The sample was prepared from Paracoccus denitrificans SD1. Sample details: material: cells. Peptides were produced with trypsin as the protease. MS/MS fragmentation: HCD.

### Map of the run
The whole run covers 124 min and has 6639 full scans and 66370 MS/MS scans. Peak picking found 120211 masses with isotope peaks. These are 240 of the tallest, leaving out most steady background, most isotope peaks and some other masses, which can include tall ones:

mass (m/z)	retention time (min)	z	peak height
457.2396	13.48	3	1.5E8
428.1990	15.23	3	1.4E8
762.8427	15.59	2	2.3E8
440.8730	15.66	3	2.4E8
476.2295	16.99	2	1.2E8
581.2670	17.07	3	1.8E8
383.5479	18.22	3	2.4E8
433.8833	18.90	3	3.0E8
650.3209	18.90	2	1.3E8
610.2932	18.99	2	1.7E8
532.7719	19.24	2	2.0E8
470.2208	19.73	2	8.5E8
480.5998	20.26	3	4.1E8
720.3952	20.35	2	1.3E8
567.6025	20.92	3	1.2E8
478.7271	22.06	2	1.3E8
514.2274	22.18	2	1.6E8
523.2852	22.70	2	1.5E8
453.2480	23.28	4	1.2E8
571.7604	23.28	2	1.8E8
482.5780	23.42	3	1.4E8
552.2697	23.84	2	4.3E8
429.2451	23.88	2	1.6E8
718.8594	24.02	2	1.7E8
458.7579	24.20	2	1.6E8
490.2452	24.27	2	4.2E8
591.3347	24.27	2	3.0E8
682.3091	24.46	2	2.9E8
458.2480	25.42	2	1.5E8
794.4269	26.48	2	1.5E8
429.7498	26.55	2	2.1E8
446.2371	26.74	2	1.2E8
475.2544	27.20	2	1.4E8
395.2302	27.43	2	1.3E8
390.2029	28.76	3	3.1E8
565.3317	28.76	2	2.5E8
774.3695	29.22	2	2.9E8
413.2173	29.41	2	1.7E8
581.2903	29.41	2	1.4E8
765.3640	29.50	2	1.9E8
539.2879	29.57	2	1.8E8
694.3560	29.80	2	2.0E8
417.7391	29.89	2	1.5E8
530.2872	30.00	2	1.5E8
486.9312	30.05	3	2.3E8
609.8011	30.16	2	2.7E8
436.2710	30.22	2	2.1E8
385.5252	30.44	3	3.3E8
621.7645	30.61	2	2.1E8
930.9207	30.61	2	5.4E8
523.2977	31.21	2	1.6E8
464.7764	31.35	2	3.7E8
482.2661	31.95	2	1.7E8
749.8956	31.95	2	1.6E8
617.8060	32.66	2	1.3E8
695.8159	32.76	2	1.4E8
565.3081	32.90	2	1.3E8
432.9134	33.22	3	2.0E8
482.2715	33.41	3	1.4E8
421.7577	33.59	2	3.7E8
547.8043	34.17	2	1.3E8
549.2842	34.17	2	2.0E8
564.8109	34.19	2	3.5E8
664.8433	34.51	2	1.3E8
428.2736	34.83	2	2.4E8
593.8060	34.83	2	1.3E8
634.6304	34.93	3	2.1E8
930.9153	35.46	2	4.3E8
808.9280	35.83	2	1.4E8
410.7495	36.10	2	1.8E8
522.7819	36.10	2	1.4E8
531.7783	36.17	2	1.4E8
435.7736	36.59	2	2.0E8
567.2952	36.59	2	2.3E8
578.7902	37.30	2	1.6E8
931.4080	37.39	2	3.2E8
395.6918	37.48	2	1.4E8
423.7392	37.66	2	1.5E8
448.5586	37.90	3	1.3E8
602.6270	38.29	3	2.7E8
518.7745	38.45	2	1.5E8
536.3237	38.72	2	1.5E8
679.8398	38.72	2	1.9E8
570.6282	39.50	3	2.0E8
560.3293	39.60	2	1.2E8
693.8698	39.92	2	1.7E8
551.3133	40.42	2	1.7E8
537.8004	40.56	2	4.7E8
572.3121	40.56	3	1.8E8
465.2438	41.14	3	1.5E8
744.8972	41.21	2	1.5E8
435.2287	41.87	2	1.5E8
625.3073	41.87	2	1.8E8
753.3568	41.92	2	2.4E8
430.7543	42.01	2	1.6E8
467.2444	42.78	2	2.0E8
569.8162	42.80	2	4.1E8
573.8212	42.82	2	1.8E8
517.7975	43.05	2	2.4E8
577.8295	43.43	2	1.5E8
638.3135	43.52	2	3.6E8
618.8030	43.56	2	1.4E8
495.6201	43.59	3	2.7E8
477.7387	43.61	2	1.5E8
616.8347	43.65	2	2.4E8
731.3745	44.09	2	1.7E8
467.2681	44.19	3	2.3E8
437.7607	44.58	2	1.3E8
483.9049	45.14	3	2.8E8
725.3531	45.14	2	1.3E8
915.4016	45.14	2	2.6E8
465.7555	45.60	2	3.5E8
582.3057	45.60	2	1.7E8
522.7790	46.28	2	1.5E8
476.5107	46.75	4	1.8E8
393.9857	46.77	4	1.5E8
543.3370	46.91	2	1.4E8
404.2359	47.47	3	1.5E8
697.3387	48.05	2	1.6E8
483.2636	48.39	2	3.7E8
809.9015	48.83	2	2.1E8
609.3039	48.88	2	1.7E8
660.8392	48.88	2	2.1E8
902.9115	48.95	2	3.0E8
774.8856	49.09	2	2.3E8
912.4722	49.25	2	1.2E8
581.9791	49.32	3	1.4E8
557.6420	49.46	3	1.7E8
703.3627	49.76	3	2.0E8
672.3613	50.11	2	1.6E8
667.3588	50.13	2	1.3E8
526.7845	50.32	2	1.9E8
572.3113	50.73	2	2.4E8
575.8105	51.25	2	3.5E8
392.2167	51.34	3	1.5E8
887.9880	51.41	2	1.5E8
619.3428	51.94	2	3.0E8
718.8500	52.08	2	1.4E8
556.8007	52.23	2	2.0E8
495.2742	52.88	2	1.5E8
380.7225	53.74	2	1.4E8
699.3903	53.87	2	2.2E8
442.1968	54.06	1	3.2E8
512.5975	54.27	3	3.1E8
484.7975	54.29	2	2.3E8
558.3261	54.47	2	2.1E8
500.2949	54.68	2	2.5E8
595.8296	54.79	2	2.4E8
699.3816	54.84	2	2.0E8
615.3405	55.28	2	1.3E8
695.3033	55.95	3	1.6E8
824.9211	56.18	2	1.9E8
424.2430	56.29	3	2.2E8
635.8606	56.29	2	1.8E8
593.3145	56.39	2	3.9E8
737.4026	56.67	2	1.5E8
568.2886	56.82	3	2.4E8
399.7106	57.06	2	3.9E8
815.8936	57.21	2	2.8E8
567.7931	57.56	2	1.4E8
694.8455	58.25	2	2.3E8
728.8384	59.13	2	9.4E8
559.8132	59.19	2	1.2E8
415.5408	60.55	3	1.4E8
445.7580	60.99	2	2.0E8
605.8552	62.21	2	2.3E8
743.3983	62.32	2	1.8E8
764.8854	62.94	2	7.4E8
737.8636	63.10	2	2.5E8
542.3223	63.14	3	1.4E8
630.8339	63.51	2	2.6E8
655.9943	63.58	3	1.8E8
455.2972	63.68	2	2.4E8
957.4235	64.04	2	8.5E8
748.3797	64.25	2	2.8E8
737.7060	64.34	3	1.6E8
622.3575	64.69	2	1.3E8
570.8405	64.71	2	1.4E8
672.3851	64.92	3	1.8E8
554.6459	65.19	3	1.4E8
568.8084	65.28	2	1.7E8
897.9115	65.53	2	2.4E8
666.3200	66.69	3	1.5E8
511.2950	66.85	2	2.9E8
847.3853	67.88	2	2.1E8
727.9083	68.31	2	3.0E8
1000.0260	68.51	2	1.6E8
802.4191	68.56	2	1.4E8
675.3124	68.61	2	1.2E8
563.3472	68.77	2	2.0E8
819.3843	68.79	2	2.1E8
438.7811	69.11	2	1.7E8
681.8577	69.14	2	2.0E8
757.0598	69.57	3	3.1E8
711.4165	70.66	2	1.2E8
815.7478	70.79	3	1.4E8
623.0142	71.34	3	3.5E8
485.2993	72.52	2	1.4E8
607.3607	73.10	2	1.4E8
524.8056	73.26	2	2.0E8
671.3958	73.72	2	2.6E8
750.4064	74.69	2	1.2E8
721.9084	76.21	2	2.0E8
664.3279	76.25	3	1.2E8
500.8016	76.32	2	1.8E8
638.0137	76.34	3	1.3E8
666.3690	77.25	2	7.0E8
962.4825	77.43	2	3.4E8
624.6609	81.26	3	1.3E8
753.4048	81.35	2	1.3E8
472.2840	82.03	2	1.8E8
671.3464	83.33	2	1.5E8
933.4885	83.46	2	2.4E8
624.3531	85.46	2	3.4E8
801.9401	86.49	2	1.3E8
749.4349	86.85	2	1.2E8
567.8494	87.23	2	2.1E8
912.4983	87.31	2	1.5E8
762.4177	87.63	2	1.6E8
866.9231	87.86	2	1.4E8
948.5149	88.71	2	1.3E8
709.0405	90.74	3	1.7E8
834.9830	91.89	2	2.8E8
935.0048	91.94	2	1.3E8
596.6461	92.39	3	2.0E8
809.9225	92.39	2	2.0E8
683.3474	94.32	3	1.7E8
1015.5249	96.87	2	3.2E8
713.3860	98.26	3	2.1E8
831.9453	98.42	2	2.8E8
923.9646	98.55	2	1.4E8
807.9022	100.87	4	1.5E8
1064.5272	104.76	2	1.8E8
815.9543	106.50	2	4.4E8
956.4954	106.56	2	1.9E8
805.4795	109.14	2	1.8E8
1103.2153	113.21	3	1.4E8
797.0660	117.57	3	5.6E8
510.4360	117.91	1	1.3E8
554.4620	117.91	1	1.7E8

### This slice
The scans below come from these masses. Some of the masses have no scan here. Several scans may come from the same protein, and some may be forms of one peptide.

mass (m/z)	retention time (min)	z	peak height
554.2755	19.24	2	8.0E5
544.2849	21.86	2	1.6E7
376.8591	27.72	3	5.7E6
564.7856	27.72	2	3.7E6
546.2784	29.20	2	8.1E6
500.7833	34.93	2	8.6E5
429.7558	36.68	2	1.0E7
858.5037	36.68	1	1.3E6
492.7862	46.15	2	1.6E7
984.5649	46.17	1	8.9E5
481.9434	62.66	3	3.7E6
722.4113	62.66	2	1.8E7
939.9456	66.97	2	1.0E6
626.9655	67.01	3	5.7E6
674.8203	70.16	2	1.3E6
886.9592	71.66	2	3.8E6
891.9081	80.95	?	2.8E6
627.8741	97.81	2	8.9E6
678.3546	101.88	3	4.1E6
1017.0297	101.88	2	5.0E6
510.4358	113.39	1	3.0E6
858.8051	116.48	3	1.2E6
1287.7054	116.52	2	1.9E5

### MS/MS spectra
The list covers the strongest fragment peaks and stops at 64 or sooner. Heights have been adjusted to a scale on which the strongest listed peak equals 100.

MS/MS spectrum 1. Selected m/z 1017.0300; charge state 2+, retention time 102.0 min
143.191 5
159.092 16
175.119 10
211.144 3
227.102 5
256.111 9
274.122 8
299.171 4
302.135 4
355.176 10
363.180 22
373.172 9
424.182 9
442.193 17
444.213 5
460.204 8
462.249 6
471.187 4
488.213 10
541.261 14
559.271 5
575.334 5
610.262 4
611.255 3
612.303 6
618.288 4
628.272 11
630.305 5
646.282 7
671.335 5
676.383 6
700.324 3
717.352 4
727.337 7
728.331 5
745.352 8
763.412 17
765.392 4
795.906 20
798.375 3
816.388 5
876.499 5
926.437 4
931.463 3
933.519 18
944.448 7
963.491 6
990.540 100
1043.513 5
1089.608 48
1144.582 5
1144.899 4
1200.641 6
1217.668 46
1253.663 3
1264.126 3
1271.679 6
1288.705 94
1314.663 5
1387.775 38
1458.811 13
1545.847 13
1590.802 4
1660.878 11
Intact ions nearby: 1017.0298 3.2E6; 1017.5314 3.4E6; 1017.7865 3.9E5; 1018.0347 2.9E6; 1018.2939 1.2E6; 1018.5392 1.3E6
What each peak is:
175.119	y1 +R
363.180	y3 +GM
462.249	y4 +V
575.334	y5 +L
676.383	y6 +T
763.412	y7 +S
876.499	y8 +L
933.519	y9 +G
990.540	y10 +G
1089.608	y11 +V
1217.668	y12 +Q
1288.705	y13 +A
1387.775	y14 +V
1458.811	y15 +A
1545.847	y16 +S
1660.878	y17 +D
274.122	b2 +WS
488.213	b4 +VD
646.282	b6 +SA
745.352	b7 +V
816.388	b8 +A
944.448	b9 +Q
1043.513	b10 +V
1200.641	y12-17
1271.679	y13-17
256.111	b2-18
355.176	b3-18
628.272	b6-18
727.337	b7-18
798.375	b8-18
926.437	b9-18
618.288	a6
717.352	a7
299.171	int VAQ
302.135	int SVD
373.172	int VDSA
159.092	immonium W
Proposed sequence: WSVDSAVAQVGGLSTLVGMR (prob. 0.99)
Source protein: UspA domain protein (Pden_1849, A1B352)

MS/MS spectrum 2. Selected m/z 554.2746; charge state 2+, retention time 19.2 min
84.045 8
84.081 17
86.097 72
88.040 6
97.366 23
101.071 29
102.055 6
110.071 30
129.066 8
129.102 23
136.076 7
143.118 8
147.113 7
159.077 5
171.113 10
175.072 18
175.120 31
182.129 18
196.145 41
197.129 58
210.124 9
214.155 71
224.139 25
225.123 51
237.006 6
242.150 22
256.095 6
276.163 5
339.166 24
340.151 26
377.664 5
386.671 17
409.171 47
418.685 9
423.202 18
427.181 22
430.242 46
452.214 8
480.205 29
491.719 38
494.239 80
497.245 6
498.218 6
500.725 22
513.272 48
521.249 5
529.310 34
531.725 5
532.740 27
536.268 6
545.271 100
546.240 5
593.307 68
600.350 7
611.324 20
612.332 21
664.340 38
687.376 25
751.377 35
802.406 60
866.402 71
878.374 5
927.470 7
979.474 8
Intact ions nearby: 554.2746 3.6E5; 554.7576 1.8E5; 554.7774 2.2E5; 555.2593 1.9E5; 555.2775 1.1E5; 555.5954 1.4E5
What each peak is:
175.120	y1 +R
276.163	y2 +T
423.202	y3 +M[Oxidation]
494.239	y4 +A
593.307	y5 +V
664.340	y6 +A
751.377	y7 +S
866.402	y8 +D
242.150	b2 +QL
430.242	y4-64
529.310	y5-64
600.350	y6-64
687.376	y7-64
802.406	y8-64
224.139	b2-18
225.123	b2-17
339.166	b3-18
340.151	b3-17
427.181	b4-17
498.218	b5-17
101.071	a1
214.155	a2
545.271	parent-18^2
143.118	int AV-28
159.077	int SA
171.113	int AV
84.045	immonium Q-17
86.097	immonium L/I
88.040	immonium D
Proposed sequence: QLDSAVAM[Oxidation]TR (prob. 0.99)
Source protein: UspA domain protein (Pden_1849, A1B352)

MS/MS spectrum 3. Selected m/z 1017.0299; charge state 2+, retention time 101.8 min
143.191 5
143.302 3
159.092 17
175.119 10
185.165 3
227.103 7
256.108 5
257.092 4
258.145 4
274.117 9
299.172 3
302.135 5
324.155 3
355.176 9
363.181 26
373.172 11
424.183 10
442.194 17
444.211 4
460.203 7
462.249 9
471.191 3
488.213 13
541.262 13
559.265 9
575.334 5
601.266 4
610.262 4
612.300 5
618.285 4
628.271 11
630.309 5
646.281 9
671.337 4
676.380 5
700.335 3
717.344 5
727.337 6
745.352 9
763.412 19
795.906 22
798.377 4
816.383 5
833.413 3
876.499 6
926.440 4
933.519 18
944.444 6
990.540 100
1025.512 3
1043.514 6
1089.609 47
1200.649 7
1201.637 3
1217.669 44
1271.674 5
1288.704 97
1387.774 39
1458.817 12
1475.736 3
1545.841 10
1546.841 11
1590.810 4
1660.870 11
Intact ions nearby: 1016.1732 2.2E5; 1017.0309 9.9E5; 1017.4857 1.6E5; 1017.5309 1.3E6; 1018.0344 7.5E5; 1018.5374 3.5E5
The same precursor as scan 1 and at about the same time. Shared peaks include that scan's y10, y11, y12, y13, y14, y15, y16 and y17.
What each peak is:
175.119	y1 +R
363.181	y3 +GM
462.249	y4 +V
575.334	y5 +L
676.380	y6 +T
763.412	y7 +S
876.499	y8 +L
933.519	y9 +G
990.540	y10 +G
1089.609	y11 +V
1217.669	y12 +Q
1288.704	y13 +A
1387.774	y14 +V
1458.817	y15 +A
1545.841	y16 +S
1660.870	y17 +D
274.117	b2 +WS
488.213	b4 +VD
646.281	b6 +SA
745.352	b7 +V
816.383	b8 +A
944.444	b9 +Q
1043.514	b10 +V
1200.649	y12-17
1271.674	y13-17
256.108	b2-18
355.176	b3-18
628.271	b6-18
727.337	b7-18
798.377	b8-18
926.440	b9-18
1025.512	b10-18
618.285	a6
258.145	int SAV
299.172	int VAQ
302.135	int SVD
373.172	int VDSA
159.092	immonium W
1546.841	y16 iso1
Proposed sequence: WSVDSAVAQVGGLSTLVGMR (prob. 0.99)
Source protein: UspA domain protein (Pden_1849, A1B352)

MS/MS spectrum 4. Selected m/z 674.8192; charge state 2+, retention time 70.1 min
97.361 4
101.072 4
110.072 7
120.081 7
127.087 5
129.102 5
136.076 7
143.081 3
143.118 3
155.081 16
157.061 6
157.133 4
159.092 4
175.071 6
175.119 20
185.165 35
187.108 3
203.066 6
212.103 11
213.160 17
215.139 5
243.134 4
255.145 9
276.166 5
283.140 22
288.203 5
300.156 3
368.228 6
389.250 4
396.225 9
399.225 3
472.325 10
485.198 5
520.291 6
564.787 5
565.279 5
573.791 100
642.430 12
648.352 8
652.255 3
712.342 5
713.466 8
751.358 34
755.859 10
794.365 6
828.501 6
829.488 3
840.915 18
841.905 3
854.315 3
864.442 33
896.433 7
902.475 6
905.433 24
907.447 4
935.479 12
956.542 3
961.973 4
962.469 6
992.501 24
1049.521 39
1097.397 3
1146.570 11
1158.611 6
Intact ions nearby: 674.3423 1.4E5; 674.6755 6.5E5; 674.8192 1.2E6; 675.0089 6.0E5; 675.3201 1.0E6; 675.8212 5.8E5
What each peak is:
175.119	y1 +R
276.166	y2 +T
389.250	y3 +L
520.291	y4 +M
648.352	y5 +Q
751.358	y6 +C
864.442	y7 +L
935.479	y8 +A
992.501	y9 +G
1049.521	y10 +G
1146.570	y11 +P
573.791	y11^2
203.066	b2 +SD
485.198	b6
564.787	y11-18^2
565.279	y11-17^2
175.071	a2
127.087	int PG-28
155.081	int PG
212.103	int PGG
215.139	int LT
283.140	int PGGA
396.225	int PGGAL
101.072	immonium Q
Proposed sequence: SDPGGALCQMLTR (prob. 0.90)
Source protein: UspA domain protein (Pden_1849, A1B352)

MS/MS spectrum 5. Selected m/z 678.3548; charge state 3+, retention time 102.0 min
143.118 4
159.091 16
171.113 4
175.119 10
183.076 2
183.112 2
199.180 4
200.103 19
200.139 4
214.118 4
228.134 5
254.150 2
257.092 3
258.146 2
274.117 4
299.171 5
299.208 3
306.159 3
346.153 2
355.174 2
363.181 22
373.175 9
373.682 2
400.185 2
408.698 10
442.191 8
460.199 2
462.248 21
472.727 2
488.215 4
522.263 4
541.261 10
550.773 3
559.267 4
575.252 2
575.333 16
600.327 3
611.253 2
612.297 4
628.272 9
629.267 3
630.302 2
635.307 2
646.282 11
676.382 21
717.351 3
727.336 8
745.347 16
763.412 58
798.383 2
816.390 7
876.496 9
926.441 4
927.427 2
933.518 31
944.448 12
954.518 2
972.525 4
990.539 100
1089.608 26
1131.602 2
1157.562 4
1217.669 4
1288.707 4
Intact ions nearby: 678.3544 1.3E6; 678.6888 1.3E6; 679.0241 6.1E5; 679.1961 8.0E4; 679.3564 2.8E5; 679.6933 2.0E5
The same neutral mass as scan 3, at another charge and at about the same time. The peaks in common include that scan's y6, y7, y8, y9, y10, y11, y12 and y13.
What each peak is:
175.119	y1 +R
306.159	y2 +M
363.181	y3 +G
462.248	y4 +V
575.333	y5 +L
676.382	y6 +T
763.412	y7 +S
876.496	y8 +L
933.518	y9 +G
990.539	y10 +G
1089.608	y11 +V
1217.669	y12 +Q
1288.707	y13 +A
274.117	b2 +WS
488.215	b4 +VD
575.252	b5 +S
646.282	b6 +A
745.347	b7 +V
816.390	b8 +A
944.448	b9 +Q
1157.562	b12 +VGG
346.153	y3-17
972.525	y10-18
600.327	y12-18^2
355.174	b3-18
628.272	b6-18
727.336	b7-18
798.383	b8-18
926.441	b9-18
927.427	b9-17
717.351	a7
143.118	int AV-28
171.113	int AV
200.103	int AQ
200.139	int QV-28
214.118	int VGG
228.134	int QV
258.146	int SAV
299.171	int VAQ
373.175	int VDSA
159.091	immonium W
Proposed sequence: WSVDSAVAQVGGLSTLVGMR (prob. 0.99)
Source protein: UspA domain protein (Pden_1849, A1B352)

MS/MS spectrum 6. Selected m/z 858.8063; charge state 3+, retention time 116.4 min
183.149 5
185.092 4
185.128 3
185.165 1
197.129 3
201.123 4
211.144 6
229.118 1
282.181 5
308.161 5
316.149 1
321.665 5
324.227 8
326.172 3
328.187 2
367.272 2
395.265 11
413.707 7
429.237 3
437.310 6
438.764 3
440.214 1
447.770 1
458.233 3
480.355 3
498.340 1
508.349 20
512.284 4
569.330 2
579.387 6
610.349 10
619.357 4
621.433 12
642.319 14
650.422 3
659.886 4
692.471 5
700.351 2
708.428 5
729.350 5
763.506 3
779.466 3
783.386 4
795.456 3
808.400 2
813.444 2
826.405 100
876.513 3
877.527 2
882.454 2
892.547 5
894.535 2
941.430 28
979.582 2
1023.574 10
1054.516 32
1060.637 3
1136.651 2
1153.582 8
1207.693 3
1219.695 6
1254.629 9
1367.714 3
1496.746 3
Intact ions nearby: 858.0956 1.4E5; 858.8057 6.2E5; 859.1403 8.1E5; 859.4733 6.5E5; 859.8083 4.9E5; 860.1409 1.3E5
What each peak is:
458.233	y4
642.319	y6 +PS
321.665	y6^2
729.350	y7 +S
826.405	y8 +P
413.707	y8^2
941.430	y9 +D
1054.516	y10 +I
1153.582	y11 +V
1254.629	y12 +T
1367.714	y13 +I
1496.746	y14 +E
185.128	b2 +AL
282.181	b3 +P
395.265	b4 +L
508.349	b5 +L
621.433	b6 +I
692.471	b7 +A
763.506	b8 +A
892.547	b9 +E
979.582	b10 +S
1207.693	b12 +VE
808.400	y8-18
1060.637	b11-18
367.272	a4
480.355	a5
183.149	int LP-28
185.092	int PS
201.123	int TV
211.144	int LP
229.118	int VE
316.149	int ESV
324.227	int LPL
326.172	int IDP
328.187	int VID
429.237	int SVEI
437.310	int LPLL
579.387	int PLLIAA
Proposed sequence: ALPLLIAAESVEITVIDPSPSGPER (prob. 0.99)
Source protein: UspA domain protein (Pden_1849, A1B352)

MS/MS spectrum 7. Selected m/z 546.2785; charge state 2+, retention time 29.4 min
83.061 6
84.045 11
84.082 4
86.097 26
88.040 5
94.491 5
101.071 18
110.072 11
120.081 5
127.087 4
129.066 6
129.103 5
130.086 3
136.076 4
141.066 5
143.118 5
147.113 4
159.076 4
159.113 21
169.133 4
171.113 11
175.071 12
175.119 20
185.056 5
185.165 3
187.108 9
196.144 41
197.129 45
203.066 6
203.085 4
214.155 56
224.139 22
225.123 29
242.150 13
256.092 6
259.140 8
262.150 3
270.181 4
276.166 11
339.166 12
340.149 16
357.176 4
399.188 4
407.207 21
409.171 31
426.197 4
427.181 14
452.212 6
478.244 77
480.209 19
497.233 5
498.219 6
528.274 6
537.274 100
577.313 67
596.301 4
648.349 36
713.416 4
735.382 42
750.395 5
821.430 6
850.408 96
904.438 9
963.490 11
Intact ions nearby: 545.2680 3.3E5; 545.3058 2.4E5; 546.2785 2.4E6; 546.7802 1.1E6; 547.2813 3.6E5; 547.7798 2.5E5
Compared with scan 2, the neutral mass is about 15.99 Da lighter. Shared peaks include scan 2's b2, y1 and y2. Moved by the same mass: that scan's y3 to 407.207, y4 to 478.244, y5 to 577.313, y6 to 648.349, y7 to 735.382.
What each peak is:
175.119	y1 +R
276.166	y2 +T
407.207	y3 +M
478.244	y4 +A
577.313	y5 +V
648.349	y6 +A
735.382	y7 +S
850.408	y8 +D
963.490	y9 +L
242.150	b2 +QL
357.176	b3 +D
259.140	y2-17
224.139	b2-18
225.123	b2-17
339.166	b3-18
340.149	b3-17
426.197	b4-18
427.181	b4-17
497.233	b5-18
498.219	b5-17
596.301	b6-18
101.071	a1
214.155	a2
537.274	parent-18^2
141.066	int SA-18
143.118	int AV-28
159.076	int SA
171.113	int AV
175.071	int DS-28
185.056	int DS-18
203.066	int DS
203.085	int AM
84.045	immonium Q-17
86.097	immonium L/I
88.040	immonium D
Proposed sequence: QLDSAVAMTR (prob. 0.99)
Source protein: UspA domain protein (Pden_1849, A1B352)

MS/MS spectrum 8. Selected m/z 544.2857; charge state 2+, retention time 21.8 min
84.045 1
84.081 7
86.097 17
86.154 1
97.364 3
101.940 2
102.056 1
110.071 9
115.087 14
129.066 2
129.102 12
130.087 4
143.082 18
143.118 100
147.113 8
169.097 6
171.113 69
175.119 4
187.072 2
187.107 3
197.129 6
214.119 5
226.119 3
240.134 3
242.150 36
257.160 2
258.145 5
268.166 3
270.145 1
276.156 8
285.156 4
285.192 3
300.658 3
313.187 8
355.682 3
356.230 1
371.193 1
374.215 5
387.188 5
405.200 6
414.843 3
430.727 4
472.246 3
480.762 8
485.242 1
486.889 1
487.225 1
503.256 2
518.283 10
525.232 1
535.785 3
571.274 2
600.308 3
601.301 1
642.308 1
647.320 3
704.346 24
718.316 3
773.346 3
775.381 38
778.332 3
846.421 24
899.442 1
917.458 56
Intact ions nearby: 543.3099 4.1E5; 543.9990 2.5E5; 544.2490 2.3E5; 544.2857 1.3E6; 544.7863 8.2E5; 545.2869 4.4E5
What each peak is:
147.113	y1 +K
276.156	y2 +E
405.200	y3 +E
518.283	y4 +L
647.320	y5 +E
704.346	y6 +G
775.381	y7 +A
846.421	y8 +A
917.458	y9 +A
171.113	b2 +AV
242.150	b3 +A
313.187	b4 +A
129.102	y1-18
130.087	y1-17
258.145	y2-18
387.188	y3-18
899.442	y9-18
143.118	a2
285.192	a4
115.087	int AA-28
129.066	int AG
143.082	int AA
187.072	int GE
214.119	int AAA
371.193	int AGEL
84.045	immonium E-18
84.081	immonium K-17
86.097	immonium L/I
102.056	immonium E
Proposed sequence: AVAAAGELEEK (prob. 0.99)
Source protein: UspA domain protein (Pden_1849, A1B352)

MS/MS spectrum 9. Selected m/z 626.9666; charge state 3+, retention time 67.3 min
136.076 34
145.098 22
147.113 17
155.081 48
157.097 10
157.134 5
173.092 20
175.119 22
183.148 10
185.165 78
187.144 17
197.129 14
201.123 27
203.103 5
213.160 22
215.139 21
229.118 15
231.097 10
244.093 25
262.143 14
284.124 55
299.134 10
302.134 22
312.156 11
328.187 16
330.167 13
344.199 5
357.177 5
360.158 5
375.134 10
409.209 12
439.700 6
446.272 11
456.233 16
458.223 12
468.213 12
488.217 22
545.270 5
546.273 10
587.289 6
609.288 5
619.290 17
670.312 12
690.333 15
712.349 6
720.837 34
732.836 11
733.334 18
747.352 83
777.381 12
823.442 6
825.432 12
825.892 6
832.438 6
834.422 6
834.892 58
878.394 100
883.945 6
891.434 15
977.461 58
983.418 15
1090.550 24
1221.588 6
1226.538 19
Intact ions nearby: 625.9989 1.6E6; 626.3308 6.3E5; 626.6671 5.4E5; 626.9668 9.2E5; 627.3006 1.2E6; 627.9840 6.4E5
What each peak is:
175.119	y1 +R
456.233	y4 +GHS
619.290	y5 +Y
690.333	y6 +A
747.352	y7 +G
878.394	y8 +M
439.700	y8^2
977.461	y9 +V
1090.550	y10 +L
1221.588	y11 +M
732.836	y14^2 +GAD
173.092	b2 +AT
302.134	b3 +E
155.081	b2-18
284.124	b3-18
145.098	a2
203.103	int TE-28
231.097	int TE
244.093	int GAD
344.199	int MLV
357.177	int IGAD
360.158	int DML
375.134	int GADM
136.076	immonium Y
733.334	y14^2 iso1
Proposed sequence: ATEIGADMLVMGAYGHSR (prob. 0.99)
Source protein: UspA domain protein (Pden_1849, A1B352)
Another precursor seems to contribute: VIDITLDKDEQAMFDK, 3+, precursor 627.65. Ions: y1 147.113, b2 213.160, b3 328.187, y3 409.209, y8 983.418, y10 1226.538

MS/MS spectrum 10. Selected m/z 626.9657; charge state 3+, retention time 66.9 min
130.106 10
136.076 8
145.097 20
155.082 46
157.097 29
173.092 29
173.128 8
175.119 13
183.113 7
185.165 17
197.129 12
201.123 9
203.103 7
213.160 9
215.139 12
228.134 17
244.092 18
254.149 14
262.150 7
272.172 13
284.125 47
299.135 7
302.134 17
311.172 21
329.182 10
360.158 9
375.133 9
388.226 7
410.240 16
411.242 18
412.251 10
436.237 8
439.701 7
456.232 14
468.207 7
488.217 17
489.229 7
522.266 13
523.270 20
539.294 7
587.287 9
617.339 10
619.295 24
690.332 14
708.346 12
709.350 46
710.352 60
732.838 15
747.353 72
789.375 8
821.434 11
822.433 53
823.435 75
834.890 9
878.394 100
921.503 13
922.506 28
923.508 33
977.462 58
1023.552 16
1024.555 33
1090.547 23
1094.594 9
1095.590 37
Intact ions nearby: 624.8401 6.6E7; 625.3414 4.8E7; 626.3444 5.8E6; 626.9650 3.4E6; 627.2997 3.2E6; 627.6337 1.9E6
The same precursor as scan 9 and at about the same time. Shared peaks include scan 9's y5, y6, y7, y8, y8^2, y9, y10 and y14^2.
What each peak is:
175.119	y1 +R
262.150	y2 +S
456.232	y4 +GH
619.295	y5 +Y
690.332	y6 +A
747.353	y7 +G
878.394	y8 +M
439.701	y8^2
977.462	y9 +V
1090.547	y10 +L
732.838	y14^2
789.375	y15^2 +I
173.092	b2 +AT
302.134	b3 +E
155.082	b2-18
284.125	b3-18
145.097	a2
244.092	int GAD
360.158	int DML
375.133	int GADM
136.076	immonium Y
Proposed sequence: ATEIGADMLVMGAYGHSR (prob. 0.99)
Source protein: UspA domain protein (Pden_1849, A1B352)

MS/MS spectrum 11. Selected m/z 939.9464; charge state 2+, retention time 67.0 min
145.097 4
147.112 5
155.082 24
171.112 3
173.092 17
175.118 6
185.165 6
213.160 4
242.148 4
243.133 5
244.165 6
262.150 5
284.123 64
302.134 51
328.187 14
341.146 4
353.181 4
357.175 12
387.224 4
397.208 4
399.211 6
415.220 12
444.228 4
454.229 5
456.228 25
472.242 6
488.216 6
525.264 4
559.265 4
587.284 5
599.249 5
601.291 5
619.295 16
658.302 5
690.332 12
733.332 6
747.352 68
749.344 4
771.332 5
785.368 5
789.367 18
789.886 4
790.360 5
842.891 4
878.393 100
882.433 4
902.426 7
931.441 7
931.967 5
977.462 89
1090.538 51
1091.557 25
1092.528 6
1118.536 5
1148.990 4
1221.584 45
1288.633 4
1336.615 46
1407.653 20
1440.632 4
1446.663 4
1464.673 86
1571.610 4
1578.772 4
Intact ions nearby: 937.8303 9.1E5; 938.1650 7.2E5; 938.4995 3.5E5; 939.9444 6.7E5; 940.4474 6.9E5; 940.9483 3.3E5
The same neutral mass as scan 9, at another charge and at about the same time. The peaks in common include scan 9's y4, y5, y6, y7, y8, y9, y10 and y11.
What each peak is:
175.118	y1 +R
262.150	y2 +S
399.211	y3 +H
456.228	y4 +G
619.295	y5 +Y
690.332	y6 +A
747.352	y7 +G
878.393	y8 +M
977.462	y9 +V
1090.538	y10 +L
1221.584	y11 +M
1336.615	y12 +D
1407.653	y13 +A
1464.673	y14 +G
173.092	b2 +AT
302.134	b3 +E
415.220	b4 +I
472.242	b5 +G
658.302	b7 +AD
902.426	b9 +ML
601.291	y5-18
1446.663	y14-18
155.082	b2-18
284.123	b3-18
397.208	b4-18
454.229	b5-18
525.264	b6-18
771.332	b8-18
145.097	a2
387.224	a4
931.441	parent-17^2
171.112	int IG
185.165	int LV-28
213.160	int LV
242.148	int IGA
243.133	int EI
357.175	int IGAD
Proposed sequence: ATEIGADMLVMGAYGHSR (prob. 0.99)
Source protein: UspA domain protein (Pden_1849, A1B352)

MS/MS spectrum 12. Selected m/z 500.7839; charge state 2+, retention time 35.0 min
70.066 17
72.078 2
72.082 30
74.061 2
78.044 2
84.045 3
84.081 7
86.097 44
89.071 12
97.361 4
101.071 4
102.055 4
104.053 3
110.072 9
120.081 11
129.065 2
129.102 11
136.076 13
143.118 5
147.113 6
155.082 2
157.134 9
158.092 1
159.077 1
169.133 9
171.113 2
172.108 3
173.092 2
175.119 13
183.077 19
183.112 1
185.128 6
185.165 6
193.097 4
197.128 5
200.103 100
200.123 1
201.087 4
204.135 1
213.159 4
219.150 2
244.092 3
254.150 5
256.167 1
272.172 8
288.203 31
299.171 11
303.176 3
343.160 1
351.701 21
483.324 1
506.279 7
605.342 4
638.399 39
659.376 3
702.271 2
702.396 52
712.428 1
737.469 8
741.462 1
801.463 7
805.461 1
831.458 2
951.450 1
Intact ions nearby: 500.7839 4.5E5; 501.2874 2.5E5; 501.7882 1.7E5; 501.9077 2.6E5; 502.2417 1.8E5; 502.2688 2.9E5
What each peak is:
175.119	y1 +R
506.279	y4 +LM[Oxidation]A
605.342	y5 +V
303.176	y5^2
702.396	y6 +P
351.701	y6^2
801.463	y7 +V
200.103	b2 +AQ
299.171	b3 +V
158.092	y1-17
638.399	y6-64
737.469	y7-64
183.077	b2-17
172.108	a2
169.133	int VP-28
185.165	int VL-28
197.128	int VP
213.159	int VL
70.066	immonium P
72.082	immonium V
84.045	immonium Q-17
86.097	immonium L/I
101.071	immonium Q
104.053	immonium M
Proposed sequence: AQVPVLM[Oxidation]AR (prob. 0.99)
Source protein: UspA domain protein (Pden_1849, A1B352)

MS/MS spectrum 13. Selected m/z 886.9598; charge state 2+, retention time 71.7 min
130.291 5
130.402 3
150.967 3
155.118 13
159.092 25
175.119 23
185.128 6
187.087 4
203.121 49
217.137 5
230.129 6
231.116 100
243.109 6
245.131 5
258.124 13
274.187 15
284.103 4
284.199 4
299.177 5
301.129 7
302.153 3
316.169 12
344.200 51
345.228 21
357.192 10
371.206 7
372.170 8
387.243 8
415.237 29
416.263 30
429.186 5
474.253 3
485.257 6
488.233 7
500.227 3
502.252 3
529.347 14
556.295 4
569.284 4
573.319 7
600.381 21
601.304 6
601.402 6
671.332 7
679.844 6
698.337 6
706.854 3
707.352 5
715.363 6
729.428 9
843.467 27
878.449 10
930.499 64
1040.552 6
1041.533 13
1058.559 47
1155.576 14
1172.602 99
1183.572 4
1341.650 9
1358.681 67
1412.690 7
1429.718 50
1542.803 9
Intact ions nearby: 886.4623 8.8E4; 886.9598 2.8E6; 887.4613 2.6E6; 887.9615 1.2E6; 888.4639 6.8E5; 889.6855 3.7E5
What each peak is:
175.119	y1 +R
274.187	y2 +V
345.228	y3 +A
416.263	y4 +A
529.347	y5 +L
600.381	y6 +A
729.428	y7 +E
843.467	y8 +N
930.499	y9 +S
1058.559	y10 +Q
1172.602	y11 +N
1358.681	y12 +W
679.844	y12^2
1429.718	y13 +A
1542.803	y14 +I
231.116	b2 +VM
344.200	b3 +I
415.237	b4 +A
715.363	b6 +WN
1040.552	y10-18
1041.533	y10-17
1155.576	y11-17
1341.650	y12-17
671.332	y12-17^2
1412.690	y13-17
706.854	y13-17^2
698.337	b6-17
203.121	a2
387.243	a4
878.449	parent-17^2
185.128	int IA
217.137	int MI-28
230.129	int AW-28
243.109	int NQ
245.131	int MI
258.124	int AW
301.129	int WN
316.169	int MIA
371.206	int IAW
429.186	int WNQ
500.227	int AWNQ
159.092	immonium W
707.352	y13-17^2 iso1
Proposed sequence: VMIAWNQSNEALAAVR (prob. 0.99)
Source protein: UspA domain protein (Pden_1849, A1B352)

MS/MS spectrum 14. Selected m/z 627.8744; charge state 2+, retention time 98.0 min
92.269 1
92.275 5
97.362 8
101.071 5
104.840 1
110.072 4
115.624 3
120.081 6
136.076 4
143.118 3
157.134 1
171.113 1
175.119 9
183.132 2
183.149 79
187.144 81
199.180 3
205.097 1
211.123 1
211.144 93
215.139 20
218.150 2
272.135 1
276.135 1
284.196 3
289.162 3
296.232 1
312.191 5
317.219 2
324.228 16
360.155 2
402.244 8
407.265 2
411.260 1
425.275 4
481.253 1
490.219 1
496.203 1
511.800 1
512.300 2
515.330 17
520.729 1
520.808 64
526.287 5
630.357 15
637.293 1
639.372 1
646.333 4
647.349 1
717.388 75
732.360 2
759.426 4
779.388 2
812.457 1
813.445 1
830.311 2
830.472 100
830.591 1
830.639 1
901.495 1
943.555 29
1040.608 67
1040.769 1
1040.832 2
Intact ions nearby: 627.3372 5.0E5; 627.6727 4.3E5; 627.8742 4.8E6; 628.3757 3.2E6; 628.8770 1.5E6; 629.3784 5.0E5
What each peak is:
175.119	y1 +R
289.162	y2 +N
402.244	y3 +L
515.330	y4 +I
630.357	y5 +D
717.388	y6 +S
830.472	y7 +I
943.555	y8 +L
1040.608	y9 +P
520.808	y9^2
215.139	b2 +TL
312.191	b3 +P
425.275	b4 +L
272.135	y2-17
812.457	y7-18
813.445	y7-17
511.800	y9-18^2
512.300	y9-17^2
407.265	b4-18
187.144	a2
284.196	a3
183.149	int LP-28
211.144	int LP
324.228	int LPL
411.260	int PLIS
526.287	int PLISD
639.372	int PLISDI
Proposed sequence: TLPLISDILNR (prob. 0.99)
Source protein: UspA domain protein (Pden_1849, A1B352)
Another precursor seems to contribute: LGLPDGPELSAAIDDVVAK, 3+, precursor 627.34. Ions: b2 171.113, y2 218.150, y3 317.219, y7 759.426, b8 779.388, y9 901.495

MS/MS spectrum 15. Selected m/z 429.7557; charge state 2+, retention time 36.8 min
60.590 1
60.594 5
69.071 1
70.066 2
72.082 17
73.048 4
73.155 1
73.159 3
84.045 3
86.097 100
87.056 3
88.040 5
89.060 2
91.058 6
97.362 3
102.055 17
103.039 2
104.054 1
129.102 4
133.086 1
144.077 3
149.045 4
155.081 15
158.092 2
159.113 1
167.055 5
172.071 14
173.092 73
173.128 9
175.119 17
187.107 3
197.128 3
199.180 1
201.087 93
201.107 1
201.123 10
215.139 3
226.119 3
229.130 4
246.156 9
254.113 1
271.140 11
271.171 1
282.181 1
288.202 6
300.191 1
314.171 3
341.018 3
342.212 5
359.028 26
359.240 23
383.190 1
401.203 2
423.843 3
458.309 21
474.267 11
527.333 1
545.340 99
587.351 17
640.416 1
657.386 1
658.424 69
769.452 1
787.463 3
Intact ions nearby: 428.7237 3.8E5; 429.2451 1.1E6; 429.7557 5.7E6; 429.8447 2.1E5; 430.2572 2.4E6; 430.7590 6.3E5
What each peak is:
175.119	y1 +R
246.156	y2 +A
359.240	y3 +L
458.309	y4 +V
545.340	y5 +S
658.424	y6 +I
787.463	y7 +E
201.087	b2 +AE
314.171	b3 +I
401.203	b4 +S
158.092	y1-17
229.130	y2-17
342.212	y3-17
527.333	y5-18
640.416	y6-18
769.452	y7-18
383.190	b4-18
173.092	a2
159.113	int SV-28
173.128	int IS-28
187.107	int SV
201.123	int IS
282.181	int ISV-18
300.191	int ISV
72.082	immonium V
84.045	immonium E-18
86.097	immonium L/I
102.055	immonium E
Proposed sequence: AEISVLAR (prob. 0.99)
Source protein: UspA domain protein (Pden_1849, A1B352)

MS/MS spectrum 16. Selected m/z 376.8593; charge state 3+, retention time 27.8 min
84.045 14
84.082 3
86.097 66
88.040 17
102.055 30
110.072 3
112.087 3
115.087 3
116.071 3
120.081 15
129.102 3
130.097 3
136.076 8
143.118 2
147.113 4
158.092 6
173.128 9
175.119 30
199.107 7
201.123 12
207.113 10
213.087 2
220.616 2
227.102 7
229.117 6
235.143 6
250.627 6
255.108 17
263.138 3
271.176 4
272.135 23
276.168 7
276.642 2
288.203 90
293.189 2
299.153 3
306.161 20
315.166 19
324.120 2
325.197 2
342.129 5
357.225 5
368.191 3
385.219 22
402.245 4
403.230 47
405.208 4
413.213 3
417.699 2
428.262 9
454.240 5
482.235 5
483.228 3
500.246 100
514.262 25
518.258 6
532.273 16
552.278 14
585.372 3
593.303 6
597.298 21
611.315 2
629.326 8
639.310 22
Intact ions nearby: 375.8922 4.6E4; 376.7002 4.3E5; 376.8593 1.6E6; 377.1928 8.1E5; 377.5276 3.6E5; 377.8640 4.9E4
What each peak is:
175.119	y1 +R
288.203	y2 +I
403.230	y3 +D
532.273	y4 +E
629.326	y5 +P
315.166	y5^2
272.135	b2 +DR
385.219	b3 +L
500.246	b4 +D
250.627	b4^2
597.298	b5 +P
299.153	b5^2
158.092	y1-17
271.176	y2-17
514.262	y4-18
611.315	y5-18
306.161	y5-18^2
255.108	b2-17
368.191	b3-17
482.235	b4-18
88.040	a1
357.225	a3
199.107	int PE-28
201.123	int LD-28
213.087	int DP
227.102	int PE
229.117	int LD
324.120	int DPE-18
342.129	int DPE
84.045	immonium E-18
86.097	immonium L/I
102.055	immonium E
112.087	immonium R-17
Proposed sequence: DRLDPEDIR (prob. 0.99)
Source protein: UspA domain protein (Pden_1849, A1B352)

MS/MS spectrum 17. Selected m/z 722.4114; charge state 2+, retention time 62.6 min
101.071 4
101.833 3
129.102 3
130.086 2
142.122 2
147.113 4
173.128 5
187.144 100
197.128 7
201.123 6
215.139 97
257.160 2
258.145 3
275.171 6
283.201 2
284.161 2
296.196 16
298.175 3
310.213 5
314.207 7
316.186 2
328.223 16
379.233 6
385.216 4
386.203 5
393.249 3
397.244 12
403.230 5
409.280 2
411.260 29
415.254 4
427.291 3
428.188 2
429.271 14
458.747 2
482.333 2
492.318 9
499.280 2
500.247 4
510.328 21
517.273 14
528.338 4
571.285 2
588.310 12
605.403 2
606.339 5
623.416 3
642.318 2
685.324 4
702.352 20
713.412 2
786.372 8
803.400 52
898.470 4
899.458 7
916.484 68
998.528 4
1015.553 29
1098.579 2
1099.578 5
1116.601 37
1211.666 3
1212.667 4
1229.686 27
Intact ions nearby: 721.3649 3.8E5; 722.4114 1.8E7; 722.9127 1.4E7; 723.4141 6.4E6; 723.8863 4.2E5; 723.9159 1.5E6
What each peak is:
147.113	y1 +K
275.171	y2 +Q
403.230	y3 +Q
517.273	y4 +N
588.310	y5 +A
702.352	y6 +N
803.400	y7 +T
916.484	y8 +L
458.747	y8^2
1015.553	y9 +V
1116.601	y10 +T
1229.686	y11 +L
215.139	b2 +TI
328.223	b3 +L
429.271	b4 +T
528.338	b5 +V
129.102	y1-18
130.086	y1-17
257.160	y2-18
258.145	y2-17
386.203	y3-17
500.247	y4-17
571.285	y5-17
685.324	y6-17
786.372	y7-17
898.470	y8-18
899.458	y8-17
998.528	y9-17
499.280	y9-18^2
1099.578	y10-17
1211.666	y11-18
1212.667	y11-17
606.339	y11-18^2
197.128	b2-18
310.213	b3-18
411.260	b4-18
510.328	b5-18
623.416	b6-18
187.144	a2
713.412	parent-18^2
173.128	int TV-28
201.123	int TV
296.196	int LTV-18
314.207	int LTV
415.254	int TVLT
427.291	int ILTV
428.188	int NANQ
101.071	immonium Q
Proposed sequence: TILTVLTNANQQK (prob. 0.99)
Source protein: UspA domain protein (Pden_1849, A1B352)

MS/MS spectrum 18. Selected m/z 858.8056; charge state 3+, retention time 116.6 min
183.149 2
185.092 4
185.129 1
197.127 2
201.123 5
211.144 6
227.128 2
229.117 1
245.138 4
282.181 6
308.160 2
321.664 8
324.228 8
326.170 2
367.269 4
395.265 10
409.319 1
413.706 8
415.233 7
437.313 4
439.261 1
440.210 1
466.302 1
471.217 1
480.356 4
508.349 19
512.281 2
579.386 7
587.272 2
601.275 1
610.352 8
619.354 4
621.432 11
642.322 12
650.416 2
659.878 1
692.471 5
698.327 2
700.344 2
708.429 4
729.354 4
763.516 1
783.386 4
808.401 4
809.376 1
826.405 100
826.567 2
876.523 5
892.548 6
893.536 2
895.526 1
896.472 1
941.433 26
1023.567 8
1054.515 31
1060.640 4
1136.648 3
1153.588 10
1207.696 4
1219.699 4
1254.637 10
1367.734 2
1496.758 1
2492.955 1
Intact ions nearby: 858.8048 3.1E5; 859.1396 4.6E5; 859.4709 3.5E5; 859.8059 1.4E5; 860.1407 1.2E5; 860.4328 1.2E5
Same precursor as scan 6 and at about the same time. Shared peaks include that scan's y7, y8, y8^2, y9, y10, y11, y12 and y14.
What each peak is:
642.322	y6
321.664	y6^2
729.354	y7 +S
826.405	y8 +P
413.706	y8^2
941.433	y9 +D
471.217	y9^2
1054.515	y10 +I
1153.588	y11 +V
1254.637	y12 +T
1496.758	y14 +EI
185.129	b2 +AL
282.181	b3 +P
395.265	b4 +L
508.349	b5 +L
621.432	b6 +I
692.471	b7 +A
763.516	b8 +A
892.548	b9 +E
1207.696	b12 +SVE
808.401	y8-18
809.376	y8-17
1060.640	b11-18
367.269	a4
480.356	a5
183.149	int LP-28
185.092	int PS
201.123	int TV
211.144	int LP
229.117	int VE
324.228	int LPL
326.170	int IDP
437.313	int LPLL
579.386	int PLLIAA
Proposed sequence: ALPLLIAAESVEITVIDPSPSGPER (prob. 0.99)
Source protein: UspA domain protein (Pden_1849, A1B352)

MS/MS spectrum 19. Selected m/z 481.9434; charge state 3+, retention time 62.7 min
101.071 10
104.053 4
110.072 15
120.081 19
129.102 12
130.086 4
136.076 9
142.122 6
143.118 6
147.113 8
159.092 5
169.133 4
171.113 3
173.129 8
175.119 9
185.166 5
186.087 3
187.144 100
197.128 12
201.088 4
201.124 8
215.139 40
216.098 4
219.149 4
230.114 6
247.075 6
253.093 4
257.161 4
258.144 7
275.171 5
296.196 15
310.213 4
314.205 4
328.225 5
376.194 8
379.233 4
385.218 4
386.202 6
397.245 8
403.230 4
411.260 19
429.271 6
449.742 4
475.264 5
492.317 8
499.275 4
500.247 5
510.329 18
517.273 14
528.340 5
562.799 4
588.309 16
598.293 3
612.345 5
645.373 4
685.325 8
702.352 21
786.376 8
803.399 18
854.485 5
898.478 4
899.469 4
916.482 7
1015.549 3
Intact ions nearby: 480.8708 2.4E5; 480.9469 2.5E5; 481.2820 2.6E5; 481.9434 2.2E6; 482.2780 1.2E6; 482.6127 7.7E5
Same neutral mass as scan 17, at another charge and at about the same time. Recurring here: scan 17's y2, y3, y4, y5, y6, y7, y8 and y9.
What each peak is:
147.113	y1 +K
275.171	y2 +Q
403.230	y3 +Q
517.273	y4 +N
588.309	y5 +A
702.352	y6 +N
803.399	y7 +T
916.482	y8 +L
1015.549	y9 +V
215.139	b2 +TI
328.225	b3 +L
429.271	b4 +T
528.340	b5 +V
129.102	y1-18
130.086	y1-17
257.161	y2-18
258.144	y2-17
385.218	y3-18
386.202	y3-17
500.247	y4-17
685.325	y6-17
786.376	y7-17
898.478	y8-18
449.742	y8-18^2
499.275	y9-18^2
197.128	b2-18
310.213	b3-18
411.260	b4-18
510.329	b5-18
187.144	a2
173.129	int TV-28
186.087	int NA
201.124	int TV
216.098	int TN
296.196	int LTV-18
314.205	int LTV
101.071	immonium Q
Proposed sequence: TILTVLTNANQQK (prob. 0.99)
Source protein: UspA domain protein (Pden_1849, A1B352)

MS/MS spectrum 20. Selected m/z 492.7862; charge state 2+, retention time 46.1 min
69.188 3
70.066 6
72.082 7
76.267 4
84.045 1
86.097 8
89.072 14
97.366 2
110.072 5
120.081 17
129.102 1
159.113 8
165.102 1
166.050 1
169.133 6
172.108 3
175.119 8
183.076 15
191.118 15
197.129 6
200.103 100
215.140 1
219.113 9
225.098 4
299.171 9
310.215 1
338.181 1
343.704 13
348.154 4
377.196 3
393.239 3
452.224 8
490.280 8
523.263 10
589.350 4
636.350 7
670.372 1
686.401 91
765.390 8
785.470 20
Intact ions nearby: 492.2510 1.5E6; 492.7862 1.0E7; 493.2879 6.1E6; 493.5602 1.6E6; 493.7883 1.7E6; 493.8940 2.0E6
Against scan 12, this peptide measures about 16.00 Da lighter. Shared peaks include scan 12's b2, b3 and y1. Shifted by that mass, divided by the ion's charge: that scan's y4 to 490.280, y5 to 589.350, y6 to 686.401, y6^2 to 343.704, y7 to 785.470.
What each peak is:
175.119	y1 +R
377.196	y3 +MA
490.280	y4 +L
589.350	y5 +V
686.401	y6 +P
343.704	y6^2
785.470	y7 +V
393.239	y7^2
200.103	b2 +AQ
299.171	b3 +V
183.076	b2-17
172.108	a2
169.133	int VP-28
197.129	int VP
310.215	int PVL
70.066	immonium P
72.082	immonium V
84.045	immonium Q-17
86.097	immonium L/I
Proposed sequence: AQVPVLMAR (prob. 0.99)
Source protein: UspA domain protein (Pden_1849, A1B352)
Another precursor seems to contribute: AFELAGYGR, 2+, precursor 492.25. Ions: b2 219.113, b3 348.154, y4 452.224, y5 523.263, y6 636.350, y7 765.390

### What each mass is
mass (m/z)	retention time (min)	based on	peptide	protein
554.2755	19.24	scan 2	QLDSAVAM[Oxidation]TR	UspA domain protein (A1B352)
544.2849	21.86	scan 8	AVAAAGELEEK	UspA domain protein (A1B352)
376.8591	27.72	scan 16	DRLDPEDIR	UspA domain protein (A1B352)
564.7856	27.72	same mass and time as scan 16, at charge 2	DRLDPEDIR	UspA domain protein (A1B352)
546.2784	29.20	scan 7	QLDSAVAMTR	UspA domain protein (A1B352)
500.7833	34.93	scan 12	AQVPVLM[Oxidation]AR	UspA domain protein (A1B352)
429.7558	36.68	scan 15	AEISVLAR	UspA domain protein (A1B352)
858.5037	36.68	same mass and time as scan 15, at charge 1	AEISVLAR	UspA domain protein (A1B352)
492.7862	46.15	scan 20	AQVPVLMAR	UspA domain protein (A1B352)
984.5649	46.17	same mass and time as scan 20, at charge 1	AQVPVLMAR	UspA domain protein (A1B352)
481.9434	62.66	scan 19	TILTVLTNANQQK	UspA domain protein (A1B352)
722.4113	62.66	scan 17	TILTVLTNANQQK	UspA domain protein (A1B352)
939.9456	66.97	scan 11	ATEIGADMLVMGAYGHSR	UspA domain protein (A1B352)
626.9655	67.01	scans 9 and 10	ATEIGADMLVMGAYGHSR	UspA domain protein (A1B352)
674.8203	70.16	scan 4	SDPGGALCQMLTR	UspA domain protein (A1B352)
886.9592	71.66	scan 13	VMIAWNQSNEALAAVR	UspA domain protein (A1B352)
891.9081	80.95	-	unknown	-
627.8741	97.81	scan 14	TLPLISDILNR	UspA domain protein (A1B352)
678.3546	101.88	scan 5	WSVDSAVAQVGGLSTLVGMR	UspA domain protein (A1B352)
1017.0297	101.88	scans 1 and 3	WSVDSAVAQVGGLSTLVGMR	UspA domain protein (A1B352)
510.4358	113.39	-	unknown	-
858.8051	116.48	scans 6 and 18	ALPLLIAAESVEITVIDPSPSGPER	UspA domain protein (A1B352)
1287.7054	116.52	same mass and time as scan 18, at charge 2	ALPLLIAAESVEITVIDPSPSGPER	UspA domain protein (A1B352)

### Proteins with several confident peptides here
- Scans 1, 2, 3, 4, 5, 6, 7, 8, 9, 10, 11, 12, 13, 14, 15, 16, 17, 18, 19 and 20: 12 peptides of UspA domain protein (Pden_1849, A1B352). These scans cover residues 5-27, 64-74, 77-105, 156-171, 173-210, 215-233, 235-252 and 269-277 of its 277 residues.